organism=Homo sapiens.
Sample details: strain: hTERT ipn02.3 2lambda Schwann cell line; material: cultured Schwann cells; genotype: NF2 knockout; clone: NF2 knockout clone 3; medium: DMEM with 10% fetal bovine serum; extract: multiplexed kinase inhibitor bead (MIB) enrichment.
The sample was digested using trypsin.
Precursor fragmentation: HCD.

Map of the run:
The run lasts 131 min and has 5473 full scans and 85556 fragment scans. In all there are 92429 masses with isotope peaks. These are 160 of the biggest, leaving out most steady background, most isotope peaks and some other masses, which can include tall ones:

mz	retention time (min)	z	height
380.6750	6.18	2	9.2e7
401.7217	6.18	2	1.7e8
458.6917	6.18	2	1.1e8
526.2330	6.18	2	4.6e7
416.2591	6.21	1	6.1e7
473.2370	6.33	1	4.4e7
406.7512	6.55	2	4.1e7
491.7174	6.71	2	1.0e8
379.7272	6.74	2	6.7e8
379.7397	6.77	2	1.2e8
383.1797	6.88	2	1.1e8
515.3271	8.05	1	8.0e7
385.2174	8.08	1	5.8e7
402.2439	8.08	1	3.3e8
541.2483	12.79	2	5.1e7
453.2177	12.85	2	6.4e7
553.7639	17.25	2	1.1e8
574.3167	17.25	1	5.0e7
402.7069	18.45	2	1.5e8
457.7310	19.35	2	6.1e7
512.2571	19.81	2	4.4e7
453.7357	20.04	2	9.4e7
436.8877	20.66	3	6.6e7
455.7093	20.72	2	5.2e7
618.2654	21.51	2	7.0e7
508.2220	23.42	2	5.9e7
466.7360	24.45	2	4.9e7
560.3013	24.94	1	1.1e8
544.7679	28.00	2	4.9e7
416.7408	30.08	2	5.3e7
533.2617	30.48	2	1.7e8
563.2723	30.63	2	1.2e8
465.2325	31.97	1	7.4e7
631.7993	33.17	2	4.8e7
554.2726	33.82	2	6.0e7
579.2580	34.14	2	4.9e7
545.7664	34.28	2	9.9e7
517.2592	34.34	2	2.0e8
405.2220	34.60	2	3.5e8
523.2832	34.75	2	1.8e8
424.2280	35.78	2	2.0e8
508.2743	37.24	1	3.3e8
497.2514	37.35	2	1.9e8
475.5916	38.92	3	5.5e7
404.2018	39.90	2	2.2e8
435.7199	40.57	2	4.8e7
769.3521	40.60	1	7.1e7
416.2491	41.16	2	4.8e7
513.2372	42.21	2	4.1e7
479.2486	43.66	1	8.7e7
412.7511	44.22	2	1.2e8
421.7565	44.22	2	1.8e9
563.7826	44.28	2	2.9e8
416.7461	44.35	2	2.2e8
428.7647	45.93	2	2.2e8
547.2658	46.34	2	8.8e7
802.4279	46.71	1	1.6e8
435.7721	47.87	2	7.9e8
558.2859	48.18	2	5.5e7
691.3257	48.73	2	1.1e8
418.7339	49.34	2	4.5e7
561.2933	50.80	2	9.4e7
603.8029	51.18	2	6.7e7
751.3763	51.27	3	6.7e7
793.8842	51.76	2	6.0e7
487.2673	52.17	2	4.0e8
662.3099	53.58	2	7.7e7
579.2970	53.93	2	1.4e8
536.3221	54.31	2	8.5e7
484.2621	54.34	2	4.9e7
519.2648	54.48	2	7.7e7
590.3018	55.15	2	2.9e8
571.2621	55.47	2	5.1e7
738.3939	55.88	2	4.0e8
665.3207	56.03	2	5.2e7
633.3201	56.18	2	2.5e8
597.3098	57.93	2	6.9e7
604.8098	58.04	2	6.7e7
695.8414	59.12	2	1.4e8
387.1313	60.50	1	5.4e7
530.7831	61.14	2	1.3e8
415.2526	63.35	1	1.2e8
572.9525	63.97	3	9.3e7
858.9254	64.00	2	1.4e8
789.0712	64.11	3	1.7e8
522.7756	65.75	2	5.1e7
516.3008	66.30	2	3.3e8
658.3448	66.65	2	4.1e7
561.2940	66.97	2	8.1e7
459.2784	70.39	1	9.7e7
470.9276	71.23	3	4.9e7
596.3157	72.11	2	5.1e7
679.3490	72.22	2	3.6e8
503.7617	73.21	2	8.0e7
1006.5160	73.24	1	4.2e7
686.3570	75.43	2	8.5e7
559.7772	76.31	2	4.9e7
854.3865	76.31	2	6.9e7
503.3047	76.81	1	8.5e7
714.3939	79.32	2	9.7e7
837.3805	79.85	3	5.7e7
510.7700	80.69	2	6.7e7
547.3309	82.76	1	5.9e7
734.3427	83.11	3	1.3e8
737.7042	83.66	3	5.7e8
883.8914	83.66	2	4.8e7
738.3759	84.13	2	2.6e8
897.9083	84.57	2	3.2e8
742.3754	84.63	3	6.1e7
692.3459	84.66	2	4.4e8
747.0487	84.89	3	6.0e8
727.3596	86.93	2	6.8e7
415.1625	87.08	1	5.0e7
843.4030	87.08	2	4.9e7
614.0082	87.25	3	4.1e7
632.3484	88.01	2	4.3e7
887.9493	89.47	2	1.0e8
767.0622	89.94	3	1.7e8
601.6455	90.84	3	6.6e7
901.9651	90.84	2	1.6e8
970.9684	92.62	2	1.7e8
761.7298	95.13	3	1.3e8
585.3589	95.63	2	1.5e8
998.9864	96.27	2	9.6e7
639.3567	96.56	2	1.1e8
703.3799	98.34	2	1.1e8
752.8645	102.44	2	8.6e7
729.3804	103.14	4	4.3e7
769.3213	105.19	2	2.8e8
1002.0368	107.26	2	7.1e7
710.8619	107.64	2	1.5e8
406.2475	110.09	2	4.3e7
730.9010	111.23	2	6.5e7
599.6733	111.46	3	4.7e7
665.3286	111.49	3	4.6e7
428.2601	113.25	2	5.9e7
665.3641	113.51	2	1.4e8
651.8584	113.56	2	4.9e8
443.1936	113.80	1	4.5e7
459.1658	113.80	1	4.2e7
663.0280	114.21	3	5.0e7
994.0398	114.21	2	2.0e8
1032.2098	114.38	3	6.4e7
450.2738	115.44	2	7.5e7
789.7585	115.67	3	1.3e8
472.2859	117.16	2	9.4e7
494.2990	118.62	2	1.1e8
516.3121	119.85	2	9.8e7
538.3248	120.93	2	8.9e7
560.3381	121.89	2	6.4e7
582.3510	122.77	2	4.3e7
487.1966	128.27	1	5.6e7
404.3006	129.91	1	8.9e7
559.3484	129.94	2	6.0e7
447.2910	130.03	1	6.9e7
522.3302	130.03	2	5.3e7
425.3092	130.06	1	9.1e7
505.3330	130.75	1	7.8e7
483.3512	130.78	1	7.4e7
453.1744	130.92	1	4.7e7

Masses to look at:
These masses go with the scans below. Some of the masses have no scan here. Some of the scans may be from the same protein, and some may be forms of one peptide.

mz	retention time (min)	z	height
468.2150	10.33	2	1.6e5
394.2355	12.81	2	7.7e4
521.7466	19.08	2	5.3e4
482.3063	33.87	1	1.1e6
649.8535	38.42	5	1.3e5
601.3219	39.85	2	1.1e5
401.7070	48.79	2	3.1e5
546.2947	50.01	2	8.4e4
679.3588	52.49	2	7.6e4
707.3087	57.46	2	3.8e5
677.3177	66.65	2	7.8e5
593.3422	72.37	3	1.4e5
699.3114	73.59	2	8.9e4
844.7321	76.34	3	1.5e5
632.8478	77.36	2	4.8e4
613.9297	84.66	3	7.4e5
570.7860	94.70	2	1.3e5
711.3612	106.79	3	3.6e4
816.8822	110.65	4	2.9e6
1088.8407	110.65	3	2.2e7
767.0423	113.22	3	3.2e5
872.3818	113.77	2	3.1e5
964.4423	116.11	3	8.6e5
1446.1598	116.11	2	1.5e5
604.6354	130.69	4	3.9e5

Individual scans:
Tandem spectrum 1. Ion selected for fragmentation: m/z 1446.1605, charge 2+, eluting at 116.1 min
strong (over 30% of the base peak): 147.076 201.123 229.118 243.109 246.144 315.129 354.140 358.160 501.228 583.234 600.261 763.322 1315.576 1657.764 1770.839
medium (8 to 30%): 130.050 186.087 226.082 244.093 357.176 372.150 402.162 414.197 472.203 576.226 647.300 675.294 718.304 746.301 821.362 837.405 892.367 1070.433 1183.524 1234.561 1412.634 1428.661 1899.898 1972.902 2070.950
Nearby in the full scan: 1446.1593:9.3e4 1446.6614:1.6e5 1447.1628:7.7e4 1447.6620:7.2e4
Rank 1: DIENQYETQITQIEHEVSSSGQEVQ
Match probability: 0.99
Assigned peaks:
- y1-NH3, 130.050
- y1, 147.076
- GQ internal, 186.087
- a2, 201.123
- EN-H2O internal, 226.082
- b2, 229.118
- NQ internal, 243.109
- EN internal, 244.093
- y2, 246.144
- GQE internal, 315.129
- ENQ-H2O internal, 354.140
- y3-H2O, 357.176
- b3, 358.160
- ENQ internal, 372.150
- SGQE internal, 402.162
- GQEV internal, 414.197
- b4, 472.203
- b5-NH3, 583.234
- b5, 600.261
- y6, 647.300
- b6-NH3, 746.301
- b6, 763.322
- y8, 821.362
- b7, 892.367
- b10, 1234.561
- y12, 1315.576
- y13, 1428.661
- y15, 1657.764
- y16, 1770.839
- b17, 2070.950

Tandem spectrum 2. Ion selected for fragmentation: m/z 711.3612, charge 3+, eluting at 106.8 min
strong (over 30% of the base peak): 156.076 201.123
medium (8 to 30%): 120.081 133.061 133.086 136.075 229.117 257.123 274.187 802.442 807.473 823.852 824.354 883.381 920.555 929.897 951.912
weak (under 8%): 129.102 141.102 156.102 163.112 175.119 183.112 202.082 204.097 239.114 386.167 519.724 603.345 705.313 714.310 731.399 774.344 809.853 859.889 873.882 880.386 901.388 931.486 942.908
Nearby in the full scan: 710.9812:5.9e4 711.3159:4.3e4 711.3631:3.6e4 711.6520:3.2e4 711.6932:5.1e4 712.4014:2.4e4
Rank 1: QM[Oxidation]IQEQISNLEAQITDVR
Match probability: 0.90
Assigned peaks:
- y1, 175.119
- y2, 274.187
- y5, 603.345
- y6, 731.399
- b6, 774.344
- y7, 802.442
- y8, 931.486

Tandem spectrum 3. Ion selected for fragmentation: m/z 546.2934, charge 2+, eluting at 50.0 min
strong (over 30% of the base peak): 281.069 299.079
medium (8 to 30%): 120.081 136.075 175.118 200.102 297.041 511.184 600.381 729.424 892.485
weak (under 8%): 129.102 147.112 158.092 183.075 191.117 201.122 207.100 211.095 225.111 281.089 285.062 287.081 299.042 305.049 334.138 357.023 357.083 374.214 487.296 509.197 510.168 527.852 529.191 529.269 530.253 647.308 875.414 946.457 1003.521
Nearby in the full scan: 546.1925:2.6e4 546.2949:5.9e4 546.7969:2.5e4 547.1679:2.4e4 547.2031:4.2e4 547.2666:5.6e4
Rank 1: AQYELIAQR
Match probability: 0.99
Assigned peaks:
- Y immonium, 136.075
- y1-NH3, 158.092
- y1, 175.118
- b2-NH3, 183.075
- b2, 200.102
- y3, 374.214
- y4, 487.296
- y5, 600.381
- y6, 729.424
- y7, 892.485
- y8-NH3, 1003.521
Another precursor seems to contribute: FADLSEAANR [z=2] - b3 334.138, y6 647.308, y8 875.414, y9 946.457

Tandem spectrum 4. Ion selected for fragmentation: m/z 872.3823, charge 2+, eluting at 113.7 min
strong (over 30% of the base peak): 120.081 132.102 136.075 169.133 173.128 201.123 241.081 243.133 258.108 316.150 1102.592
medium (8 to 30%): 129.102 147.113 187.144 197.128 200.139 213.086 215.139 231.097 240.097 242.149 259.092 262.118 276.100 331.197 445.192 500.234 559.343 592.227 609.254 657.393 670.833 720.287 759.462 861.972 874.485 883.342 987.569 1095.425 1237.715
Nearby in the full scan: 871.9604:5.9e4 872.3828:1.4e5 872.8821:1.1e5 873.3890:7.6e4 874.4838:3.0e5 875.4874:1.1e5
Rank 1: SDLEM[Oxidation]QYETLQEEL
Match probability: 0.90
Assigned peaks:
- y1, 132.102
- Y immonium, 136.075
- y2-H2O, 243.133
- b3, 316.150
- b4, 445.192
- y4-H2O, 500.234
- b5, 592.227
- b6, 720.287
- b7, 883.342
- b9-H2O, 1095.425

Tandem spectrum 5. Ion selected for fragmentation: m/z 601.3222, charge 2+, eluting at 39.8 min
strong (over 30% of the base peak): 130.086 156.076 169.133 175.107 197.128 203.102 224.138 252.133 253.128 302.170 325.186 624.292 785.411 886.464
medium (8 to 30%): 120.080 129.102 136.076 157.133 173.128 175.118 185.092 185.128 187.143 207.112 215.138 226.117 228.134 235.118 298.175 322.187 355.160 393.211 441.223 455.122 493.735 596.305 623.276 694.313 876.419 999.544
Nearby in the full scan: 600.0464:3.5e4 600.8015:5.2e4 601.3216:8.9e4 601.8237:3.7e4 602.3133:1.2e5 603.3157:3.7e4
Rank 1: TTITPQEINGK
Match probability: 0.85
Assigned peaks:
- y1-H2O, 129.102
- y1-NH3, 130.086
- a2, 175.107
- b2-H2O, 185.092
- b2, 203.102
- b3-H2O, 298.175
- PQE internal, 355.160
- y7 2+, 393.211
- y7, 785.411
- y8, 886.464
- y9, 999.544

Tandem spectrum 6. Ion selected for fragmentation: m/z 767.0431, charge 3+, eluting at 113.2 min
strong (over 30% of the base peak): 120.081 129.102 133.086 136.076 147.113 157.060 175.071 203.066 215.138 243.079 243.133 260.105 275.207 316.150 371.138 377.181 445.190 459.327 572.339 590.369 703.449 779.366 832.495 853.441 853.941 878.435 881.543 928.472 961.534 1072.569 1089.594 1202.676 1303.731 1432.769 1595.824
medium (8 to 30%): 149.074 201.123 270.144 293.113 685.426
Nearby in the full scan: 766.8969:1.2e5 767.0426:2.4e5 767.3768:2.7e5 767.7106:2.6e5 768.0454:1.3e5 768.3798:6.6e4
Rank 1: SDLEMQYETLQEELMALKK
Match probability: 0.99
Assigned peaks:
- y1-H2O, 129.102
- Y immonium, 136.076
- y1, 147.113
- a2, 175.071
- b2, 203.066
- TL internal, 215.138
- LE internal, 243.133
- MQ internal, 260.105
- y2, 275.207
- YE internal, 293.113
- b3, 316.150
- b4, 445.190
- y4, 459.327
- y5, 590.369
- y6, 703.449
- y7, 832.495
- y14-H2O 2+, 853.441
- y14-NH3 2+, 853.941
- y8, 961.534
- y9-NH3, 1072.569
- y9, 1089.594
- y10, 1202.676
- y11, 1303.731
- y12, 1432.769
- y13, 1595.824

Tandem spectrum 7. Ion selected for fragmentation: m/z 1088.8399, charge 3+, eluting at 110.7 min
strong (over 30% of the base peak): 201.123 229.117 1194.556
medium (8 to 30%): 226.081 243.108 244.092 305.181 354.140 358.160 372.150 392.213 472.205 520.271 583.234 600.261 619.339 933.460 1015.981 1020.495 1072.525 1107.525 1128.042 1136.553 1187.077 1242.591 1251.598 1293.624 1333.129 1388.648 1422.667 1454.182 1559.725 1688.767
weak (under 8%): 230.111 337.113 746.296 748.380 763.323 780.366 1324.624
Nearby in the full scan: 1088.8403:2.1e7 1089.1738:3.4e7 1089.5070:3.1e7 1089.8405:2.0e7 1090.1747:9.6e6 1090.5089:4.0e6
Against scan 1, the neutral mass is about 373.19 Da heavier. Recurring here: that scan's b2, b3, b4, b5 and b6. Moved by the same mass: that scan's y1 to 520.271 (y5 here), y2 to 619.339 (y6 here), y6 to 1020.495 (y10 here), y8 to 1194.556 (y12 here), y12 to 1688.767 (y16 here).
Rank 1: DIENQYETQITQIEHEVSSSGQEVQSSAK
Match probability: 0.99
Assigned peaks:
- a2, 201.123
- EN-H2O internal, 226.081
- b2, 229.117
- TQ internal, 230.111
- NQ internal, 243.108
- EN internal, 244.092
- y3, 305.181
- ENQ-H2O internal, 354.140
- b3, 358.160
- ENQ internal, 372.150
- y4, 392.213
- b4, 472.205
- y5, 520.271
- b5-NH3, 583.234
- b5, 600.261
- y6, 619.339
- b6-NH3, 746.296
- y7, 748.380
- b6, 763.323
- y15 2+, 780.366
- y9, 933.460
- y19 2+, 1015.981
- y10, 1020.495
- y20 2+, 1072.525
- y11, 1107.525
- y21-NH3 2+, 1128.042
- y21 2+, 1136.553
- y22 2+, 1187.077
- y12, 1194.556
- y23-H2O 2+, 1242.591
- y23 2+, 1251.598
- y13, 1293.624
- y24-NH3 2+, 1324.624
- y24 2+, 1333.129
- y25-NH3 2+, 1388.648
- y14, 1422.667
- y26 2+, 1454.182
- y15, 1559.725
- y16, 1688.767

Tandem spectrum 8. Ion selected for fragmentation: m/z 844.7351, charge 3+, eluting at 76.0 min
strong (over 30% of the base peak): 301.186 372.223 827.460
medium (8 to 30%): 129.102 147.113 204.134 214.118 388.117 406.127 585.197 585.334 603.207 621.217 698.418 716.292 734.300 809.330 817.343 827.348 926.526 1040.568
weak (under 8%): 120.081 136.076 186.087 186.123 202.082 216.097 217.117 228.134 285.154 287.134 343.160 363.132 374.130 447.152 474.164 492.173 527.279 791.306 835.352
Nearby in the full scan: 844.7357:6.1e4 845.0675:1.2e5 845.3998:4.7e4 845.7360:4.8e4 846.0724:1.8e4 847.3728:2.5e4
Rank 1: EEM[Oxidation]SQLTGQNSGDVNVEINVAPGK
Match probability: 0.99
Assigned peaks:
- y1-H2O, 129.102
- y1, 147.113
- GQ internal, 186.087
- y2-H2O, 186.123
- NS internal, 202.082
- y2, 204.134
- VN internal, 214.118
- SQ internal, 216.097
- IN internal, 228.134
- NVA internal, 285.154
- TGQ internal, 287.134
- y3, 301.186
- NVE internal, 343.160
- M[Oxidation]SQ internal, 363.132
- y4, 372.223
- NSGD internal, 374.130
- b3-H2O, 388.117
- b3, 406.127
- EM[Oxidation]SQ internal, 492.173
- y6, 585.334
- b5-H2O, 603.207
- b5, 621.217
- y7, 698.418
- b6-H2O, 716.292
- b6, 734.300
- b7-H2O, 817.343
- y8, 827.460
- b7, 835.352
- y9, 926.526
- y10, 1040.568

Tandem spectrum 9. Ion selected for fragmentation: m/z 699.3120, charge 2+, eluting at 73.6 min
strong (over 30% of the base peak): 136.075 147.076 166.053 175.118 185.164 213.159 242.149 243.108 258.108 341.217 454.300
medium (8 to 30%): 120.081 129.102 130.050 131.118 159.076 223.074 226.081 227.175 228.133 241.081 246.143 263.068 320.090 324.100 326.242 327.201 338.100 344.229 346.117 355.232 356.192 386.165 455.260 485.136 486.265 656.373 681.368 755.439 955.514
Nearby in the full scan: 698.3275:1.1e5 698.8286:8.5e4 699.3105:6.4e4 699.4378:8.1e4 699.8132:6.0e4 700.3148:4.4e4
Rank 1: YC[Carbamidomethyl]GQLQMIQEQ
Match probability: 0.50
Assigned peaks:
- y1-NH3, 130.050
- Y immonium, 136.075
- y1, 147.076
- y2-H2O, 258.108
- b2, 324.100
- y3-H2O, 386.165

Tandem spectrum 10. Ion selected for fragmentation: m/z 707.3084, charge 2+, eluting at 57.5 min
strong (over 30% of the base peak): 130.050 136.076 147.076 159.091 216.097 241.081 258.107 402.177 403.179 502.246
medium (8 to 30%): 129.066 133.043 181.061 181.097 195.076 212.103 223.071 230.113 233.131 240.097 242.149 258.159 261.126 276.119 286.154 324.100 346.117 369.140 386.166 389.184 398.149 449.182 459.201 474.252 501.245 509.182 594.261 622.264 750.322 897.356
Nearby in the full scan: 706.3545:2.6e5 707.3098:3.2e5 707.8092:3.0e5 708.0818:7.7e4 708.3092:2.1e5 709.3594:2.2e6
Rank 1: YC[Carbamidomethyl]GQLQM[Oxidation]IQEQ
Match probability: 0.99
Assigned peaks:
- y1-H2O, 129.066
- y1-NH3, 130.050
- C(cam) immonium, 133.043
- Y immonium, 136.076
- y1, 147.076
- y2-H2O, 258.107
- y2, 276.119
- b2, 324.100
- C[Carbamidomethyl]GQ internal, 346.117
- y3-H2O, 386.166
- LQM[Oxidation] internal, 389.184
- C[Carbamidomethyl]GQL internal, 459.201
- b4, 509.182
- b5, 622.264
- b6, 750.322
- b7, 897.356

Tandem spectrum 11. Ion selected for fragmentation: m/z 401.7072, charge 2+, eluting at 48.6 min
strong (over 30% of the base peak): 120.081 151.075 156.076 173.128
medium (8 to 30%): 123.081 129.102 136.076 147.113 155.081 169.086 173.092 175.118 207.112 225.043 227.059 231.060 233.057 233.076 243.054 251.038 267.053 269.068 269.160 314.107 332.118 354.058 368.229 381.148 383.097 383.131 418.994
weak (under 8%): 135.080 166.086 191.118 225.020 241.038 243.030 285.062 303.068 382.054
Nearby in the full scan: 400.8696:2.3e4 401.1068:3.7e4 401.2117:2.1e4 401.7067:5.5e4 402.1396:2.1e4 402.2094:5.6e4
Rank 1: no reliable match

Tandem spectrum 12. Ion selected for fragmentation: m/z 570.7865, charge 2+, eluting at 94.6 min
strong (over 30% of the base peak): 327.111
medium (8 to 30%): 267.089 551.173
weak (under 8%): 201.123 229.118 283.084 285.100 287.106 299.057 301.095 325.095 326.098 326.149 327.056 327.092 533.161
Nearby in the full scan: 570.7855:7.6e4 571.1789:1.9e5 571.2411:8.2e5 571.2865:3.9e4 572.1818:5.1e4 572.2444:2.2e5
Rank 1: unknown

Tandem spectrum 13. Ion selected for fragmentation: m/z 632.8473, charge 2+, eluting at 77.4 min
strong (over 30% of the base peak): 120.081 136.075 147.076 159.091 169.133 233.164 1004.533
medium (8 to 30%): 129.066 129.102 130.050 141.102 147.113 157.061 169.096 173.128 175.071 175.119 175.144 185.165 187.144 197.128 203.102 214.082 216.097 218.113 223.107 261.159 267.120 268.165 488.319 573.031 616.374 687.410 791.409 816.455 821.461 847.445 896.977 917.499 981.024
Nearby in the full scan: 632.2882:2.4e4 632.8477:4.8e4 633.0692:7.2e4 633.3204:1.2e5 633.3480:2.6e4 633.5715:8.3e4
Rank 1: FLSTEAQSLLR
Match probability: 0.99
Assigned peaks:
- F immonium, 120.081
- y1, 175.119
- a2, 233.164
- b2, 261.159
- y4, 488.319
- y5, 616.374
- y6, 687.410
- y7, 816.455
- y8, 917.499
- y9, 1004.533

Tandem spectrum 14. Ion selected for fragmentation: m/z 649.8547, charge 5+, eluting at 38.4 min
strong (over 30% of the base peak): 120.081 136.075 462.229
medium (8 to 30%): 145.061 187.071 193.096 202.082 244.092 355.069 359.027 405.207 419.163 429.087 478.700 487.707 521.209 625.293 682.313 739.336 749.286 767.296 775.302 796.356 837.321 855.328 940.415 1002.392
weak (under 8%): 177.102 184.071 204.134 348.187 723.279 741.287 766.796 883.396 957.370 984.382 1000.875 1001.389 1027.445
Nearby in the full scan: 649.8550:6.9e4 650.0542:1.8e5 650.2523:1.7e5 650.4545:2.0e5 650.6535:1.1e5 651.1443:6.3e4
Rank 1: GGSGGSHGGGSGFGGESGGSYGGGEEASGSGGGYGGGSGK plus a sodium ion in place of a proton (+21.982 Da), site not determined
Match probability: 0.40
Assigned peaks:
- F immonium, 120.081
- Y immonium, 136.075
- GS internal, 145.061
- b3-H2O, 184.071
- GE internal, 187.071
- b3, 202.082
- y2, 204.134
- GGE internal, 244.092
- y4, 348.187
- y5, 405.207
- b12-H2O 2+, 419.163
- y6, 462.229
- b14-H2O 2+, 521.209
- y7, 625.293
- y8, 682.313
- y9, 739.336
- y19-NH3 2+, 766.796
- b20 2+, 767.296
- y19 2+, 775.302
- y10, 796.356
- b12-H2O, 837.321
- b12, 855.328
- y11, 883.396
- y12, 940.415
- y23 2+, 957.370
- b13-H2O, 984.382
- y24 2+, 1000.875
- b13, 1002.392
- y13, 1027.445

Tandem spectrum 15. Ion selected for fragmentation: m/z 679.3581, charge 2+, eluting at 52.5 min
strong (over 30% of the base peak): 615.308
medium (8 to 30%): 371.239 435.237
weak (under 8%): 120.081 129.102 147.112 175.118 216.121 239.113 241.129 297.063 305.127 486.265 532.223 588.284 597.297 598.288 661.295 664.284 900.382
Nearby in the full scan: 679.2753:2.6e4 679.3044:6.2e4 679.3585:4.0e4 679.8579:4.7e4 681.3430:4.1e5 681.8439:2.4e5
Rank 1: HTAAENEFVVLK
Match probability: 0.90
Assigned peaks:
- F immonium, 120.081
- y1-H2O, 129.102
- y1, 147.112
- b2, 239.113
- b11-H2O 2+, 597.297
- b8, 900.382

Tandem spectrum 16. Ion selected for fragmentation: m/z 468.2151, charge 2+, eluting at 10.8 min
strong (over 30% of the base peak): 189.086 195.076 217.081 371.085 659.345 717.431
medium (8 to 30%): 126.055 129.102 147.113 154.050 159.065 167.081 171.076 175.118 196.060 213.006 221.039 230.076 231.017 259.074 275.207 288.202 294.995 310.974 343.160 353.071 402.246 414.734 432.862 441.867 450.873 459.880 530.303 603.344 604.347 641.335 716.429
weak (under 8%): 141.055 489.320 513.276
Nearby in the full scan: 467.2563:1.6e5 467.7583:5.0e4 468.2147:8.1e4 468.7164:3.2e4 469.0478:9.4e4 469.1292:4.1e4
Rank 1: EM[Oxidation]EQNLR
Match probability: 0.99
Assigned peaks:
- y1, 175.118
- b2-H2O, 259.074
- y2, 288.202
- y3, 402.246
- y4-NH3, 513.276
- y4, 530.303
- y5-H2O, 641.335
- y5, 659.345

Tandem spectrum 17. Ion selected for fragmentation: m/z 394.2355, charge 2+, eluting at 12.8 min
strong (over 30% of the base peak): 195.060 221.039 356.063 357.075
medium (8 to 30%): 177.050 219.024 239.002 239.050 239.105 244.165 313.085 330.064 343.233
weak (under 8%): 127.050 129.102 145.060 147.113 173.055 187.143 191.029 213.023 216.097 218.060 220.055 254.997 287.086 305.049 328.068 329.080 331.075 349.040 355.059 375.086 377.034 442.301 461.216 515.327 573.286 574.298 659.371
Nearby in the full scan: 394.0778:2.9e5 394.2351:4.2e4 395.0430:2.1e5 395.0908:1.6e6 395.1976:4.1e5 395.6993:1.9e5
Rank 1: KISPQSK
Match probability: 0.45
Other contenders: KLQAEAK (0.05)
Assigned peaks, taking the likeliest candidate:
- y1-H2O, 129.102
- y1, 147.113
- y6, 659.371

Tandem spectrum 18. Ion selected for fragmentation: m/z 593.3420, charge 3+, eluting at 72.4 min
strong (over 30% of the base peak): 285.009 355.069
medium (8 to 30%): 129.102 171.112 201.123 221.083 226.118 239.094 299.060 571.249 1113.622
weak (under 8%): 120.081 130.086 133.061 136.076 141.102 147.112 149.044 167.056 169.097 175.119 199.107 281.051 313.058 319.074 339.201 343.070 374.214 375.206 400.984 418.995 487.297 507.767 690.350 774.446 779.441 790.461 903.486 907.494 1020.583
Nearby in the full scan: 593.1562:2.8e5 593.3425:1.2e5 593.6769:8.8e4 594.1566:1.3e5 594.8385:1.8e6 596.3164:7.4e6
Rank 1: PTPQLKPIESSILAQR
Match probability: 0.90
Assigned peaks:
- a2, 171.112
- y1, 175.119
- b2, 199.107
- y3, 374.214
- y4, 487.297
- y7, 774.446
- y14 2+, 790.461
- y8, 903.486
- y10, 1113.622

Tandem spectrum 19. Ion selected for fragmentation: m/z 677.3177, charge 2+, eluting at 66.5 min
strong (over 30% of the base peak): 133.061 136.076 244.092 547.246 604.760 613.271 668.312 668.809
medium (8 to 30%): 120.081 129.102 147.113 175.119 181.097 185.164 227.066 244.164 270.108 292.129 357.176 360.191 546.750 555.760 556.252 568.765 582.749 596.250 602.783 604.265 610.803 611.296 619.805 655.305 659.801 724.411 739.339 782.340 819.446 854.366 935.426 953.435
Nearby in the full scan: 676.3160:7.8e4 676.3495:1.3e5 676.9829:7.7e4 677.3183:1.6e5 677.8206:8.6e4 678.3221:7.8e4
Rank 1: DQIVDLTVGNNK, carrying a calcium ion in place of two protons (+37.947 Da) at an undetermined site
Match probability: 0.30
Assigned peaks:
- y1-H2O, 129.102
- y1, 147.113
- b2-NH3, 227.066
- b2, 244.092
- b3, 357.176
- y11-H2O 2+, 610.803
- y11-NH3 2+, 611.296
- y11 2+, 619.805
- parent-H2O 2+, 668.312
- parent-NH3 2+, 668.809

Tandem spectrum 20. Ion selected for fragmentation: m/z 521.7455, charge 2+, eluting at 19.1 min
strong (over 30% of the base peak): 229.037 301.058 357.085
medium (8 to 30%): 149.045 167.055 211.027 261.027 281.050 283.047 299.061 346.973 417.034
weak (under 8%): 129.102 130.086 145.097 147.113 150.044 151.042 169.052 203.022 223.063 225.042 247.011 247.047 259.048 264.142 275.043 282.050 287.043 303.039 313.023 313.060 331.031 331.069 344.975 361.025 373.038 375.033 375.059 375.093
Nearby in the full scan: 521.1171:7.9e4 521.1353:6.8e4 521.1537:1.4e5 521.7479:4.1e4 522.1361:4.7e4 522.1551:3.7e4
Rank 1: ATNM[Oxidation]EYAVK
Match probability: 0.60
Assigned peaks:
- y1-H2O, 129.102
- y1-NH3, 130.086
- a2, 145.097
- y1, 147.113

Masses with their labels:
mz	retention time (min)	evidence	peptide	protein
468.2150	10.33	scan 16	EM[Oxidation]EQNLR	KRT9 (or a close relative), a contaminant
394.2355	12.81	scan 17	KISPQSK (only a guess)	-
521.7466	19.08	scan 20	ATNM[Oxidation]EYAVK (uncertain)	RPS6KA1, if the peptide is right
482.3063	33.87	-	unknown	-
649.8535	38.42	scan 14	GGSGGSHGGGSGFGGESGGSYGGGEEASGSGGGYGGGSGK with a sodium ion in place of a proton (+21.982 Da) (unlocalised) (only a guess)	KRT9 (or a close relative), a contaminant, if the peptide is right
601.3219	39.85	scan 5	TTITPQEINGK	ACTN1
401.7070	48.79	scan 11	unknown	-
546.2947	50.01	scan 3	AQYELIAQR	KRT79 (or a close relative), a contaminant
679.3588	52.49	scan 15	HTAAENEFVVLK	KRT79 (or a close relative), a contaminant
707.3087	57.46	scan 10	YC[Carbamidomethyl]GQLQM[Oxidation]IQEQ	KRT9 (or a close relative), a contaminant
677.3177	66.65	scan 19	DQIVDLTVGNNK, carrying a calcium ion in place of two protons (+37.947 Da) at an undetermined site (only a guess)	KRT9 (or a close relative), a contaminant, if the peptide is right
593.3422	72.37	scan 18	PTPQLKPIESSILAQR	RPS6KA1
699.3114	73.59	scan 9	YC[Carbamidomethyl]GQLQMIQEQ (only a guess)	KRT9 (or a close relative), a contaminant, if the peptide is right
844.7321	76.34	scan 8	EEM[Oxidation]SQLTGQNSGDVNVEINVAPGK	KRT9 (or a close relative), a contaminant
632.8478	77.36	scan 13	FLSTEAQSLLR	RPS6KA1
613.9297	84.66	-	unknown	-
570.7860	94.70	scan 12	unknown	-
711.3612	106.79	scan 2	QM[Oxidation]IQEQISNLEAQITDVR	KRT9 (or a close relative), a contaminant
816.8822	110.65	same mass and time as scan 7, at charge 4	DIENQYETQITQIEHEVSSSGQEVQSSAK	KRT9 (or a close relative), a contaminant
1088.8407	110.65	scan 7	DIENQYETQITQIEHEVSSSGQEVQSSAK	KRT9 (or a close relative), a contaminant
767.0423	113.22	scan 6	SDLEMQYETLQEELMALKK	KRT9 (or a close relative), a contaminant
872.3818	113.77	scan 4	SDLEM[Oxidation]QYETLQEEL	KRT9 (or a close relative), a contaminant
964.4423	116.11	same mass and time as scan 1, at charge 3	DIENQYETQITQIEHEVSSSGQEVQ	KRT9 (or a close relative), a contaminant
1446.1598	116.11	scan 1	DIENQYETQITQIEHEVSSSGQEVQ	KRT9 (or a close relative), a contaminant
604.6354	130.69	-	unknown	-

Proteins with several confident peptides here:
- Scans 1, 2, 4, 6, 7, 8, 10 and 16: 8 peptides of Keratin, type I cytoskeletal 9 (KRT9, P35527), a common contaminant. These scans cover residues 244-250, 272-290, 294-317, 340-368 and 405-427 of its 623 residues. Scans 9, 14 and 19 may belong here too.
- Scans 3 and 15: 2 peptides of Keratin, type II cytoskeletal 79 (KRT79, Q5XKE5), a common contaminant. These scans cover residues 241-252 and 320-328 of its 535 residues.
- Scans 13 and 18: 2 peptides of Ribosomal protein S6 kinase alpha-1 (RPS6KA1, Q15418). These scans cover residues 284-294 and 710-725 of its 735 residues. Scan 20 may belong here too.